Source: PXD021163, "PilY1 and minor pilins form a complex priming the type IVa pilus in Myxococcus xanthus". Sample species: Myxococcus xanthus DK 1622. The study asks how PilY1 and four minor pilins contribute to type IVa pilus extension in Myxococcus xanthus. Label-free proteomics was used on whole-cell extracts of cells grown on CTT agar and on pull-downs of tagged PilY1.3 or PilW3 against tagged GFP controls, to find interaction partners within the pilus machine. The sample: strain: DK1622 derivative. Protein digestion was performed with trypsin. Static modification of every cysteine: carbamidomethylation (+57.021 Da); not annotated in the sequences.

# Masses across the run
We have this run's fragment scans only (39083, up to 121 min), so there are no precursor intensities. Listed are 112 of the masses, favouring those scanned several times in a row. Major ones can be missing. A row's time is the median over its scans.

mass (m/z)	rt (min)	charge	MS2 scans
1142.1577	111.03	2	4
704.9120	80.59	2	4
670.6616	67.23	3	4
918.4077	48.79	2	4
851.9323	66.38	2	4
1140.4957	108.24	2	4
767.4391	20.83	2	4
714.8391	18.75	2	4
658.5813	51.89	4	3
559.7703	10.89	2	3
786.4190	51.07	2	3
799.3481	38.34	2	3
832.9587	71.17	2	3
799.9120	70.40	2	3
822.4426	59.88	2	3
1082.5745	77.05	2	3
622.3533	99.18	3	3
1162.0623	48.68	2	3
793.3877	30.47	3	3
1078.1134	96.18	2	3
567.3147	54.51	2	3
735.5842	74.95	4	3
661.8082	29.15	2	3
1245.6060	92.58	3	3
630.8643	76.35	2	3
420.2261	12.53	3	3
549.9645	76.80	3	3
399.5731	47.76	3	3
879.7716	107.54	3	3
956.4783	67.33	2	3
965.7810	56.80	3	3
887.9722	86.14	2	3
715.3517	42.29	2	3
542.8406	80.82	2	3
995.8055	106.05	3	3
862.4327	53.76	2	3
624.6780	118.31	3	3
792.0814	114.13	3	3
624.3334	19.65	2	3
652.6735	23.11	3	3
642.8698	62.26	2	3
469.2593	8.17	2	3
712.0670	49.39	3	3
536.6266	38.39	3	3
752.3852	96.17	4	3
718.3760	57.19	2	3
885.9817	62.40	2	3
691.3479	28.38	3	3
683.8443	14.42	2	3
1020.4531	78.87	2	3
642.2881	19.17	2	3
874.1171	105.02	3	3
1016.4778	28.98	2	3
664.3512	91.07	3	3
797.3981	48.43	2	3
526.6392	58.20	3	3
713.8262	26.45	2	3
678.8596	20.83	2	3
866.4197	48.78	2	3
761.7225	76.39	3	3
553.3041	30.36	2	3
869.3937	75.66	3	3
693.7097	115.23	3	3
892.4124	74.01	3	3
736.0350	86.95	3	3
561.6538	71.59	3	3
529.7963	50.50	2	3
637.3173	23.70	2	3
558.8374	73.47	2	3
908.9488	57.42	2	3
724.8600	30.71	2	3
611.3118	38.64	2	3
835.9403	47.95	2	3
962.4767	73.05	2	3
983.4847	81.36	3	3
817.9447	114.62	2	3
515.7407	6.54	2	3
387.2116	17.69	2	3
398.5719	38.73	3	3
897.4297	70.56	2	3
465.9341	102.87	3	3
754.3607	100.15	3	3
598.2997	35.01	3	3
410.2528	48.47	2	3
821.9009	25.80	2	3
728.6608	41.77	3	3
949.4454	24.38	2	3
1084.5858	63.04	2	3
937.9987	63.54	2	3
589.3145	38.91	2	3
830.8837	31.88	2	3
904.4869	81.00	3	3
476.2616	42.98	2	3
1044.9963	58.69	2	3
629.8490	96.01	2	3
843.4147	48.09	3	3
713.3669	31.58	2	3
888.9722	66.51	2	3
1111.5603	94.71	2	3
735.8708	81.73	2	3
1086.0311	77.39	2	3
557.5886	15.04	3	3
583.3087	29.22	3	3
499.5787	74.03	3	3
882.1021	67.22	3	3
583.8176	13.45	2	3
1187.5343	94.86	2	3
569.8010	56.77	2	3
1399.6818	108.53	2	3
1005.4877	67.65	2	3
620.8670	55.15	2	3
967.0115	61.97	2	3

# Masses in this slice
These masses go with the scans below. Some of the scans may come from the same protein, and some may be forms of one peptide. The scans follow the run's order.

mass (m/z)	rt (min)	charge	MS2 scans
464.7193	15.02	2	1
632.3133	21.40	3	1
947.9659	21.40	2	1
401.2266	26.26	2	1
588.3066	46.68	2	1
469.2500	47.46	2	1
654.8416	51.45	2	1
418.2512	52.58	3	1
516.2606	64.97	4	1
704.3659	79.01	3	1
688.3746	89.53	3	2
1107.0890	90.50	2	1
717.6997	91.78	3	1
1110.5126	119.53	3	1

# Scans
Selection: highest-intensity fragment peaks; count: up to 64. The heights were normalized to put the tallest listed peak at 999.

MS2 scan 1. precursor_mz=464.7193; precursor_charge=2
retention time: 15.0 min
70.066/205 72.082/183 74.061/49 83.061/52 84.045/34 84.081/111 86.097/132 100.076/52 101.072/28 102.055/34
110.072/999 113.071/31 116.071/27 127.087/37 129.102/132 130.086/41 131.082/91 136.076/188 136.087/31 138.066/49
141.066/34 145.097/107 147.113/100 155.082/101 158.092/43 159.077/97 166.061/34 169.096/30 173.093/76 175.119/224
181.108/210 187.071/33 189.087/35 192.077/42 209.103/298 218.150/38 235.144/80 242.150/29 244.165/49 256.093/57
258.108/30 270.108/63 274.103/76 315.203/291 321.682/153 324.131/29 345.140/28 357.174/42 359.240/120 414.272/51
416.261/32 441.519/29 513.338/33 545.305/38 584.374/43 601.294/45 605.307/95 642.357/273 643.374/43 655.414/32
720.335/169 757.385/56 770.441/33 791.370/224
Ions assigned:
* 86.097 = immonium L/I
* 110.072 = immonium H
* 158.092 = y1-NH3
* 159.077 = internal AD-CO
* 175.119 = y1
* 181.108 = a2
* 187.071 = internal AD
* 209.103 = b2
* 324.131 = b3
* 359.240 = y3
* 605.307 = y5
* 720.335 = y6
* 791.370 = y7
Putative peptide: HADMDALR
ID confidence: 0.99
Protein: ATP-grasp domain-containing protein (MXAN_0564, Q1DEU0)

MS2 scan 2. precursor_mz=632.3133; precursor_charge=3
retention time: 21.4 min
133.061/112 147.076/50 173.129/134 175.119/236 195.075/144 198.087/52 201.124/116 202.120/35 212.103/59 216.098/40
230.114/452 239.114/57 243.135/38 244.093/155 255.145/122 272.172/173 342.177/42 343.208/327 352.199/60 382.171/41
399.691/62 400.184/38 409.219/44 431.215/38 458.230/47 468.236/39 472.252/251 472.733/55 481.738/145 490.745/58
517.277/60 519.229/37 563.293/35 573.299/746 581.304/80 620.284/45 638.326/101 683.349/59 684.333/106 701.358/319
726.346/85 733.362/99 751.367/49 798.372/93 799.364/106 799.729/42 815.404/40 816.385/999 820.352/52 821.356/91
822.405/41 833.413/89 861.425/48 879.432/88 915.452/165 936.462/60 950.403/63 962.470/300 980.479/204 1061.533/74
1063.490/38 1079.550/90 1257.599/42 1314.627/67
Ions assigned:
* 173.129 = internal TV-CO
* 175.119 = y1
* 201.124 = internal TV
* 202.120 = a2
* 212.103 = b2-H2O
* 216.098 = internal N(+0.98)Q-CO
* 230.114 = b2
* 239.114 = internal TH
* 244.093 = internal N(+0.98)Q
* 255.145 = y2-NH3
* 272.172 = y2
* 342.177 = y6-H2O++
* 343.208 = y3
* 352.199 = internal LTH
* 399.691 = y7-H2O++
* 400.184 = y7-NH3++
* 409.219 = internal LTHG
* 431.215 = b9-H2O++
* 458.230 = y8++
* 472.252 = y4
* 481.738 = b10-H2O++
* 490.745 = b10++
* 563.293 = b5-H2O
* 573.299 = y5
* 581.304 = b5
* 638.326 = b6
* 683.349 = y6-H2O
* 684.333 = y6-NH3
* 701.358 = y6
* 726.346 = y14++
* 798.372 = y7-H2O
* 799.364 = y7-NH3
* 816.385 = y7
* 822.405 = b8
* 833.413 = y16++
* 861.425 = b9-H2O
* 879.432 = b9
* 915.452 = y8
* 962.470 = b10-H2O
* 980.479 = b10
* 1061.533 = b11-H2O
* 1079.550 = b11
* 1257.599 = y12
* 1314.627 = y13
Putative peptide: TQLTHGPSGTVN(+0.98)QTEAPR
ID confidence: 0.99
Protein: OsmC/Ohr family protein (MXAN_2740, Q1D8R6)

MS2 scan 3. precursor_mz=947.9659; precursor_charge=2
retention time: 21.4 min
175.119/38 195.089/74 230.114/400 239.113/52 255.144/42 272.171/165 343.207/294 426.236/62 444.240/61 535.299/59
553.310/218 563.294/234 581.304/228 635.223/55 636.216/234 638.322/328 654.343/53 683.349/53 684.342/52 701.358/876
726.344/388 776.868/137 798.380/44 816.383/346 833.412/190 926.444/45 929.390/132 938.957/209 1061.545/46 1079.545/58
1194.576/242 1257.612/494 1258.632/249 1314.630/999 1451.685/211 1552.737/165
Same neutral mass as scan 2, at another charge and at about the same time. The peaks in common include that scan's y2, y3, y6, y7, y12, y13, y14++ and y16++.
Ions assigned:
* 175.119 = y1
* 195.089 = internal HG
* 230.114 = b2
* 239.113 = internal TH
* 255.144 = y2-NH3
* 272.171 = y2
* 343.207 = y3
* 426.236 = b4-H2O
* 444.240 = b4
* 553.310 = a5
* 563.294 = b5-H2O
* 581.304 = b5
* 638.322 = b6
* 683.349 = y6-H2O
* 701.358 = y6
* 726.344 = y14++
* 776.868 = b15++
* 798.380 = y7-H2O
* 816.383 = y7
* 833.412 = y16++
* 938.957 = precursor-H2O++
* 1061.545 = b11-H2O
* 1079.545 = b11
* 1194.576 = b12
* 1257.612 = y12
* 1314.630 = y13
* 1451.685 = y14
* 1552.737 = b15
Putative peptide: TQLTHGPSGTVN(+0.98)QTEAPR
ID confidence: 0.99
Protein: OsmC/Ohr family protein (MXAN_2740, Q1D8R6)

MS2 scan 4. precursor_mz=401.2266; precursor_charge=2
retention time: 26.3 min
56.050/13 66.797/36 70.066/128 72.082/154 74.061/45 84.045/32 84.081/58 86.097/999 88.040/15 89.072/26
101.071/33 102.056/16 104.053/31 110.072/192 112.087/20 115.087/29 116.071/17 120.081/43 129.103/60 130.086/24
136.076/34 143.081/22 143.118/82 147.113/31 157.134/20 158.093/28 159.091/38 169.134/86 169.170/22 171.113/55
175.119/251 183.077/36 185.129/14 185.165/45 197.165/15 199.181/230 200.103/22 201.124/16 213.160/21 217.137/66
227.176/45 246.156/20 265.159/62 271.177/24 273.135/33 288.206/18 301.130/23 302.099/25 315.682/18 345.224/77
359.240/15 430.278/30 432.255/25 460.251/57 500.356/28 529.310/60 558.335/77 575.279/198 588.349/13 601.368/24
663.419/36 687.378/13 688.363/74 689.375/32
Ions assigned:
* 72.082 = immonium V
* 86.097 = immonium L/I
* 88.040 = immonium D
* 112.087 = immonium R-NH3
* 143.118 = internal AV-CO
* 158.093 = y1-NH3
* 171.113 = internal AV
* 175.119 = y1
* 199.181 = a2
* 227.176 = b2
* 302.099 = internal DDA
* 345.224 = y3
* 460.251 = y4
* 575.279 = y5
* 688.363 = y6
Putative peptide: LLDDAVR
ID confidence: 0.99
Protein: Shikimate dehydrogenase (HNV28_02055, A0A7Y4IDM8)

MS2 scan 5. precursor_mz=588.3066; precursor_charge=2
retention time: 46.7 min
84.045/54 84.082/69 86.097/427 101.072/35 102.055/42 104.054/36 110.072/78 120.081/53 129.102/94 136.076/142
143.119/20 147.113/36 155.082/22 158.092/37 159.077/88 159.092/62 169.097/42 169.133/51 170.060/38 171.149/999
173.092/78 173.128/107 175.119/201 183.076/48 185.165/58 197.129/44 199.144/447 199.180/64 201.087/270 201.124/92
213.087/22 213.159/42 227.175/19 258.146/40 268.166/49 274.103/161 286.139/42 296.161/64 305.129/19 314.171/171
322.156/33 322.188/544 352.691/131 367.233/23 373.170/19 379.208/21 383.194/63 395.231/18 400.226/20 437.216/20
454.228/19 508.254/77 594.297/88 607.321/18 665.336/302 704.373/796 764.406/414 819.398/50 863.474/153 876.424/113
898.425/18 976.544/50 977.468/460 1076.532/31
Ions assigned:
* 120.081 = immonium F
* 158.092 = y1-NH3
* 159.077 = internal TG
* 169.133 = internal PV-CO
* 171.149 = a2
* 173.128 = internal VT-CO
* 175.119 = y1
* 197.129 = internal PV
* 199.144 = b2
* 201.124 = internal VT
* 213.087 = internal DP
* 258.146 = internal VTG
* 268.166 = internal PVA
* 274.103 = internal TGD
* 286.139 = internal VAD
* 322.188 = y2
* 352.691 = y6++
* 373.170 = internal VTGD
* 383.194 = internal DPVA
* 437.216 = y3
* 454.228 = b5-H2O
* 508.254 = y4
* 607.321 = y5
* 704.373 = y6
* 819.398 = y7
* 876.424 = y8
* 977.468 = y9
* 1076.532 = y10
Putative peptide: VVTGDPVADFR
ID confidence: 0.99
Protein: ATP-grasp domain-containing protein (MXAN_0564, Q1DEU0)
Further peaks fit a co-eluting peptide: EALVVASQGFR [z=2] - b2 201.087, b3 314.171, y3 379.208, y5 594.297, y6 665.336, y7 764.406, y8 863.474

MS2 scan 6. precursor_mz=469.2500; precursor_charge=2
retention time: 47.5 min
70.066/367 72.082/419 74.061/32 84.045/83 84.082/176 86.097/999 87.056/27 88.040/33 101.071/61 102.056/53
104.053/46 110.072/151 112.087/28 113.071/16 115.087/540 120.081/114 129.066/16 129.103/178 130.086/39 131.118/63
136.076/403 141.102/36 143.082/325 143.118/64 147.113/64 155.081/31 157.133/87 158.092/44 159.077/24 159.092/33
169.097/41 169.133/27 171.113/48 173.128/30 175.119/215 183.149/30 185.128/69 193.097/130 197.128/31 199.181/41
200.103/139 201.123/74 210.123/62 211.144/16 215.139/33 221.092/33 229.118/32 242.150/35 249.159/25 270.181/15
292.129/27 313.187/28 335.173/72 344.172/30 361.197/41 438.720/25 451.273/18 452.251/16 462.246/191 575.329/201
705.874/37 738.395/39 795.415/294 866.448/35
Ions assigned:
* 74.061 = immonium T
* 86.097 = immonium L/I
* 101.071 = internal AG-CO
* 112.087 = immonium R-NH3
* 115.087 = a2
* 129.066 = internal AG
* 136.076 = immonium Y
* 143.082 = b2
* 158.092 = y1-NH3
* 159.092 = immonium W
* 175.119 = y1
* 193.097 = internal GY-CO
* 197.128 = internal LT-H2O
* 200.103 = b3
* 215.139 = internal LT
* 221.092 = internal GY
* 292.129 = internal AGY
* 344.172 = y2-NH3
* 361.197 = y2
* 462.246 = y3
* 575.329 = y4
* 738.395 = y5
* 795.415 = y6
* 866.448 = y7
Putative peptide: AAGYLTWR
ID confidence: 0.99
Protein: ATP-grasp domain-containing protein (MXAN_0564, Q1DEU0)

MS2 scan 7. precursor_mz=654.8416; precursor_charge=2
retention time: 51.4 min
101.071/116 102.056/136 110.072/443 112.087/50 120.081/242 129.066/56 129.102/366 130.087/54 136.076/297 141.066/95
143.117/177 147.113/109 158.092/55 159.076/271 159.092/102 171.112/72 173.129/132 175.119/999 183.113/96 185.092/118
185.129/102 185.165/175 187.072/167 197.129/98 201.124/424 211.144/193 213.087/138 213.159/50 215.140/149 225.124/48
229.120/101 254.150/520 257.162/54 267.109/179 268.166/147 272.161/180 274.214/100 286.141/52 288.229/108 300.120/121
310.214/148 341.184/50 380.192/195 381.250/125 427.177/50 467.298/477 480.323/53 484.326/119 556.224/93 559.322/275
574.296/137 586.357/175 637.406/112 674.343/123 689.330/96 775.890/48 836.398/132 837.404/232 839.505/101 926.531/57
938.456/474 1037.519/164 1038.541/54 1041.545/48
Ions assigned:
* 112.087 = immonium R-NH3
* 136.076 = immonium Y
* 141.066 = b2-H2O
* 158.092 = y1-NH3
* 159.076 = b2
* 175.119 = y1
* 254.150 = b3-H2O
* 272.161 = b3
* 286.141 = internal DGI
* 559.322 = y5
* 674.343 = y6
* 837.404 = y7
* 938.456 = y8
* 1037.519 = y9
Putative peptide: GTIVTYDGIVDR
ID confidence: 0.99
Protein: ATP-grasp domain-containing protein (MXAN_0564, Q1DEU0)

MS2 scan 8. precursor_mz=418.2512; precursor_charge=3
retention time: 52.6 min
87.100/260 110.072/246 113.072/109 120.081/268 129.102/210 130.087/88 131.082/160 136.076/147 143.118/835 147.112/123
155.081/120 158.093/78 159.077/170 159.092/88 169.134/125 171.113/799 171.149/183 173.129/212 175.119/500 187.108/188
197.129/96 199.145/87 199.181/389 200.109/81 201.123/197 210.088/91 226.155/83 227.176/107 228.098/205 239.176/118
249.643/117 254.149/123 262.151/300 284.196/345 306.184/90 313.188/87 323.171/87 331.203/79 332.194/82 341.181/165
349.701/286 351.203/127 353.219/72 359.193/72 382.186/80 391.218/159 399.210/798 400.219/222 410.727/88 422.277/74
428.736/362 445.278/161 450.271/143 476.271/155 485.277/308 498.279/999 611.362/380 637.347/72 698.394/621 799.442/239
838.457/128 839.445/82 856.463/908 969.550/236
Ions assigned:
* 110.072 = immonium H
* 131.082 = internal GT-CO
* 143.118 = a2
* 158.093 = y1-NH3
* 159.077 = internal GT
* 171.113 = b2
* 173.129 = internal SI-CO
* 175.119 = y1
* 199.181 = internal IL-CO
* 200.109 = y3++
* 201.123 = internal SI
* 227.176 = internal IL
* 249.643 = y4++
* 262.151 = y2
* 284.196 = b3
* 306.184 = y5++
* 349.701 = y6++
* 359.193 = internal LGTS
* 382.186 = y3-NH3
* 391.218 = y7-H2O++
* 399.210 = y3
* 428.736 = y8++
* 476.271 = y9-H2O++
* 485.277 = y9++
* 498.279 = y4
* 611.362 = y5
* 698.394 = y6
* 799.442 = y7
* 838.457 = y8-H2O
* 856.463 = y8
* 969.550 = y9
Putative peptide: LGILGTSIVHSR
ID confidence: 0.99
Protein: Shikimate dehydrogenase (HNV28_02055, A0A7Y4IDM8)

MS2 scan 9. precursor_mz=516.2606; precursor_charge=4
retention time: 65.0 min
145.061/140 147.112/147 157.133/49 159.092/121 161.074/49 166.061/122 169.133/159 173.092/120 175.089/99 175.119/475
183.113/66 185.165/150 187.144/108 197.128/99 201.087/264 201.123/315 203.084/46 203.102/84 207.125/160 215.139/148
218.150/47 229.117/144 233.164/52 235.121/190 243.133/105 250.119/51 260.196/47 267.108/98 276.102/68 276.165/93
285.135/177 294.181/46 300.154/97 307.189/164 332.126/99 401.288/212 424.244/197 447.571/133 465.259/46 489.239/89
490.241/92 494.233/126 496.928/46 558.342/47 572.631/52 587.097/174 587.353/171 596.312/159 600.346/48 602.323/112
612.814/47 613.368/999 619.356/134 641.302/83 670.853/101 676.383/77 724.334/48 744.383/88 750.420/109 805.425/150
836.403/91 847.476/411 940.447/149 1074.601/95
Ions assigned:
* 145.061 = b2
* 169.133 = internal VP-CO
* 173.092 = internal AE-CO
* 175.089 = internal MA-CO
* 175.119 = y1
* 197.128 = internal VP
* 201.087 = internal AE
* 201.123 = internal EV-CO
* 203.084 = internal MA
* 229.117 = internal EV
* 267.108 = internal HE
* 276.102 = b3
* 285.135 = internal FH
* 300.154 = internal AEV
* 307.189 = y5++
* 332.126 = internal MAE
* 401.288 = y3
* 424.244 = y7++
* 447.571 = y12+++
* 465.259 = y8-NH3++
* 572.631 = y15+++
* 596.312 = y16+++
* 602.323 = y11++
* 613.368 = y5
* 670.853 = y12++
* 744.383 = y13++
* 750.420 = y6
* 847.476 = y7
* 1074.601 = y10
Putative peptide: SGMAEVFHEAGVPHPDLIR
ID confidence: 0.99
Protein: ATP-grasp domain-containing protein (MXAN_0564, Q1DEU0)

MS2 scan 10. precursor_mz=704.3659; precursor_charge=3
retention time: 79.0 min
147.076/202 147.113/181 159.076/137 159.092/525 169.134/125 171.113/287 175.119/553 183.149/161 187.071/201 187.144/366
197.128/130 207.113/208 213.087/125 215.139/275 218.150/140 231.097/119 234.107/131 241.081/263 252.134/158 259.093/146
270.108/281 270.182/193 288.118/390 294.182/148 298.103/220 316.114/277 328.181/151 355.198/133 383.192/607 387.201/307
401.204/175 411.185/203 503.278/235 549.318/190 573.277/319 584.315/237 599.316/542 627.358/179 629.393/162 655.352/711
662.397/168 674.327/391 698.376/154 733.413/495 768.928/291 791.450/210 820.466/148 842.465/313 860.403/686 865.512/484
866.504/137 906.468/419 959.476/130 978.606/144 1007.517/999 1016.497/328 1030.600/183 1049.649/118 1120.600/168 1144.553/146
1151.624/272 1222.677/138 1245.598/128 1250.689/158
Ions assigned:
* 159.092 = immonium W
* 175.119 = y1
* 328.181 = b6++
* 387.201 = y3
* 503.278 = b10-H2O++
* 573.277 = y4
* 584.315 = b5
* 627.358 = a6
* 655.352 = b6
* 674.327 = y5
* 860.403 = y6
* 959.476 = y7
* 1016.497 = y8
* 1144.553 = y10
* 1151.624 = b12
* 1245.598 = y11
* 1250.689 = b13
Putative peptide: RADIQAPLTGAGVWTWPDR isolated at M+1
ID confidence: 0.99
Protein: Shikimate dehydrogenase (HNV28_02055, A0A7Y4IDM8)

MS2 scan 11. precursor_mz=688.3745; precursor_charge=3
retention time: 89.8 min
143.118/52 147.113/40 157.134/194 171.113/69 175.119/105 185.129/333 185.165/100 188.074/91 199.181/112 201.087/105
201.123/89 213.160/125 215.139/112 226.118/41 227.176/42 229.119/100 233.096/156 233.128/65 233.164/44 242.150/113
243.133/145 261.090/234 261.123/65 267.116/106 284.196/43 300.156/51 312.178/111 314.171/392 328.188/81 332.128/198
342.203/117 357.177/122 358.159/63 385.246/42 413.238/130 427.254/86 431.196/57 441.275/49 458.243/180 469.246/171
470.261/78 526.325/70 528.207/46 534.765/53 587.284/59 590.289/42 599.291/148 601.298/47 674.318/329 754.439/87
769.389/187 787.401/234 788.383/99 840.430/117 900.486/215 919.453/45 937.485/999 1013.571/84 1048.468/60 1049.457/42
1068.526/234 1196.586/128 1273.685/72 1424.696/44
Ions assigned:
* 143.118 = internal GL-CO
* 157.134 = a2
* 171.113 = internal GL
* 175.119 = y1
* 185.129 = b2
* 185.165 = internal LV-CO
* 201.087 = internal AE
* 201.123 = internal LS
* 213.160 = internal LV
* 215.139 = internal EL-CO
* 226.118 = internal PAG
* 229.119 = internal LD
* 242.150 = internal IQ
* 243.133 = internal EL
* 312.178 = y2
* 314.171 = b3
* 328.188 = internal VLD
* 342.203 = internal ELV
* 357.177 = internal DIQ
* 413.238 = internal AELV
* 427.254 = b4
* 469.246 = y9++
* 470.261 = internal LDIQ
* 526.325 = b5
* 534.765 = y10++
* 590.289 = y11-NH3++
* 599.291 = y5
* 754.439 = b7
* 769.389 = y7
* 840.430 = y8
* 937.485 = y9
* 1068.526 = y10
* 1196.586 = y11
* 1424.696 = y13
Putative peptide: IAELVLDIQMPAGLSAEHR
ID confidence: 0.90
Protein: OsmC/Ohr family protein (MXAN_2740, Q1D8R6)

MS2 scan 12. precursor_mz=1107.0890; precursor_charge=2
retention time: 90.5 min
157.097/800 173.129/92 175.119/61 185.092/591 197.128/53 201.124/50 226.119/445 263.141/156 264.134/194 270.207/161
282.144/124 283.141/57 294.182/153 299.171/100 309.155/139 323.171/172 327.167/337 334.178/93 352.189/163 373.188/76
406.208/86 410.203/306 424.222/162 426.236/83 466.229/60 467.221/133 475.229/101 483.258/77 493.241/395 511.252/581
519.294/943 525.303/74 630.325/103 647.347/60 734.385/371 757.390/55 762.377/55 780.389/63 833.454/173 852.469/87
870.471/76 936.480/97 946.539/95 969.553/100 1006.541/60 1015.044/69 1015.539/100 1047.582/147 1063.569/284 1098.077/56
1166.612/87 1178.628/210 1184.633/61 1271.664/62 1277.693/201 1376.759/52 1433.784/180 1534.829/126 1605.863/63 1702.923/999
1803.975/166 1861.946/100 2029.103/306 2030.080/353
Ions assigned:
* 157.097 = a2
* 185.092 = b2
* 226.119 = internal PQ
* 264.134 = b3-H2O
* 282.144 = b3
* 294.182 = y2
* 309.155 = internal PQT-H2O
* 323.171 = internal PPQ
* 327.167 = internal PQT
* 373.188 = internal PQF
* 410.203 = b4
* 424.222 = internal PPQT
* 426.236 = internal PATGV
* 483.258 = a5
* 493.241 = b5-H2O
* 511.252 = b5
* 519.294 = y4
* 525.303 = internal PATGVV
* 630.325 = y5-NH3
* 647.347 = y5
* 734.385 = y6
* 762.377 = b8-H2O
* 780.389 = b8
* 833.454 = y7
* 936.480 = b10
* 946.539 = y8
* 1015.044 = y19++
* 1015.539 = y19++ 13C
* 1047.582 = y9
* 1063.569 = y20++
* 1098.077 = precursor-H2O++
* 1178.628 = y10
* 1277.693 = y11
* 1376.759 = y12
* 1433.784 = y13
* 1534.829 = y14
* 1605.863 = y15
* 1702.923 = y16
* 1803.975 = y17
Putative peptide: SPPQTPATGVVMTLVSQPQFK
ID confidence: 0.99
Protein: OsmC/Ohr family protein (MXAN_2740, Q1D8R6)

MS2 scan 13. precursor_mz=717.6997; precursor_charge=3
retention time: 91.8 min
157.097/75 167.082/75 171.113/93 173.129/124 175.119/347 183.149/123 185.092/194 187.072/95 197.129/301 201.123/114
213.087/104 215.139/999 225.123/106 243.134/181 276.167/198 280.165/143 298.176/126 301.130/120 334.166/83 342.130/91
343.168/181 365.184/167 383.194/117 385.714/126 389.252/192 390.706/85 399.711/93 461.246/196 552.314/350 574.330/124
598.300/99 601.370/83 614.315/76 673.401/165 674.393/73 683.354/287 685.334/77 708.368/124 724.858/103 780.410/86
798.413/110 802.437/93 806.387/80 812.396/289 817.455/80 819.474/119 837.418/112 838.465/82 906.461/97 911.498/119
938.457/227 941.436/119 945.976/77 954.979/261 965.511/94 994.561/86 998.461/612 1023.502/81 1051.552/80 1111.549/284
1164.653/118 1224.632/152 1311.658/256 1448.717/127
Ions assigned:
* 157.097 = internal PS-CO
* 167.082 = internal PS-H2O
* 171.113 = internal LG
* 173.129 = internal SI-CO
* 175.119 = y1
* 185.092 = internal PS
* 187.072 = internal GE
* 201.123 = internal SI
* 215.139 = a2
* 225.123 = b2-H2O
* 243.134 = b2
* 276.167 = y2
* 280.165 = internal LPS-H2O
* 298.176 = internal LPS
* 301.130 = internal YH
* 389.252 = y3
* 552.314 = y4
* 598.300 = internal PSIYH
* 683.354 = y5
* 685.334 = internal PSIYHS
* 724.858 = y12++
* 806.387 = y13++
* 812.396 = y6
* 906.461 = y15++
* 938.457 = b16++
* 941.436 = y7
* 945.976 = y16-H2O++
* 954.979 = y16++
* 998.461 = y8
* 1111.549 = y9
* 1224.632 = y10
* 1311.658 = y11
* 1448.717 = y12
Putative peptide: ELPSIYHSLLGEEMYLTR
ID confidence: 0.99
Protein: ATP-grasp domain-containing protein (MXAN_0564, Q1DEU0)

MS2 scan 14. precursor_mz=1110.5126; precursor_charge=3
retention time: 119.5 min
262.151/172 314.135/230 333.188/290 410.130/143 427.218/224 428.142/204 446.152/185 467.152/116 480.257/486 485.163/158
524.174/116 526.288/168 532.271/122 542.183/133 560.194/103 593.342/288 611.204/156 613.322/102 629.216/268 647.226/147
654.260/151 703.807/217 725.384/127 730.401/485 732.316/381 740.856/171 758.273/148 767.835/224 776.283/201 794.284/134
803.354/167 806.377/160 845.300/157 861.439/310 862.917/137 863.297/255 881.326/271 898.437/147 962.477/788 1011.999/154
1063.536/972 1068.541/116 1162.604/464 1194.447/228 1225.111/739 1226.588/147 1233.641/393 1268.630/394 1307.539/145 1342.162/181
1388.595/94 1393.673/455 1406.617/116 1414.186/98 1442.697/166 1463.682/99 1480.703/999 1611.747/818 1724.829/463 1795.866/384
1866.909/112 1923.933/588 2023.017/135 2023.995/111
Ions assigned:
* 262.151 = y2
* 314.135 = internal PTD
* 333.188 = y3
* 427.218 = internal PTDL
* 428.142 = b5-H2O
* 446.152 = b5
* 480.257 = y4
* 485.163 = b6-H2O
* 526.288 = internal PTDLV
* 532.271 = y9++
* 542.183 = b7-H2O
* 560.194 = b7
* 593.342 = y5
* 629.216 = b8-H2O
* 647.226 = b8
* 730.401 = y6
* 740.856 = y13++
* 776.283 = b9-H2O
* 806.377 = y14++
* 861.439 = y7
* 862.917 = y15++
* 881.326 = b10
* 898.437 = y16++
* 1011.999 = y19++
* 1063.536 = y9
* 1068.541 = y20++
* 1162.604 = y10
* 1194.447 = b13
* 1225.111 = y23++
* 1233.641 = y11
* 1268.630 = y24++
* 1307.539 = b14
* 1342.162 = y25++
* 1388.595 = b15-H2O
* 1393.673 = y12
* 1406.617 = b15
* 1414.186 = y27++
* 1442.697 = y28++
* 1463.682 = y13-NH3
* 1480.703 = y13
* 1611.747 = y14
* 1724.829 = y15
* 1795.866 = y16
* 1866.909 = y17
* 1923.933 = y18
Putative peptide: DN(+0.98)GGTGGSFSPTDLVGAALMSCAVTTMHLFASR
ID confidence: 0.95
Protein: OsmC/Ohr family protein (MXAN_2740, Q1D8R6)

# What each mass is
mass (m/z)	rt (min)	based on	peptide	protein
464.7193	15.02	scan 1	HADMDALR	ATP-grasp domain-containing protein (Q1DEU0)
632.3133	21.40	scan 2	TQLTHGPSGTVN(+0.98)QTEAPR	OsmC/Ohr family protein (Q1D8R6)
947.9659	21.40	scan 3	TQLTHGPSGTVN(+0.98)QTEAPR	OsmC/Ohr family protein (Q1D8R6)
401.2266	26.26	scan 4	LLDDAVR	Shikimate dehydrogenase (A0A7Y4IDM8)
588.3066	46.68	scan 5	VVTGDPVADFR	ATP-grasp domain-containing protein (Q1DEU0)
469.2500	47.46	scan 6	AAGYLTWR	ATP-grasp domain-containing protein (Q1DEU0)
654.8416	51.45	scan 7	GTIVTYDGIVDR	ATP-grasp domain-containing protein (Q1DEU0)
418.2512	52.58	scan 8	LGILGTSIVHSR	Shikimate dehydrogenase (A0A7Y4IDM8)
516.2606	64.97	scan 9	SGMAEVFHEAGVPHPDLIR	ATP-grasp domain-containing protein (Q1DEU0)
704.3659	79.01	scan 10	RADIQAPLTGAGVWTWPDR isolated at M+1	Shikimate dehydrogenase (A0A7Y4IDM8)
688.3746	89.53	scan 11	IAELVLDIQMPAGLSAEHR	OsmC/Ohr family protein (Q1D8R6)
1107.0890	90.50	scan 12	SPPQTPATGVVMTLVSQPQFK	OsmC/Ohr family protein (Q1D8R6)
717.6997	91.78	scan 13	ELPSIYHSLLGEEMYLTR	ATP-grasp domain-containing protein (Q1DEU0)
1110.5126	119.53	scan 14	DN(+0.98)GGTGGSFSPTDLVGAALMSCAVTTMHLFASR	OsmC/Ohr family protein (Q1D8R6)

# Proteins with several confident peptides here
- Scans 1, 5, 6, 7, 9 and 13: 6 peptides of ATP-grasp domain-containing protein (MXAN_0564, Q1DEU0). These scans cover residues 70-77, 119-137, 197-208, 309-319 and 357-382 of its 392 residues.
- Scans 2, 3, 11, 12 and 14: 4 peptides of OsmC/Ohr family protein (MXAN_2740, Q1D8R6). These scans cover residues 2-73 and 96-114 of its 144 residues.
- Scans 4, 8 and 10: 3 peptides of Shikimate dehydrogenase (HNV28_02055, A0A7Y4IDM8). These scans cover residues 197-203, 219-230 and 345-363 of its 423 residues.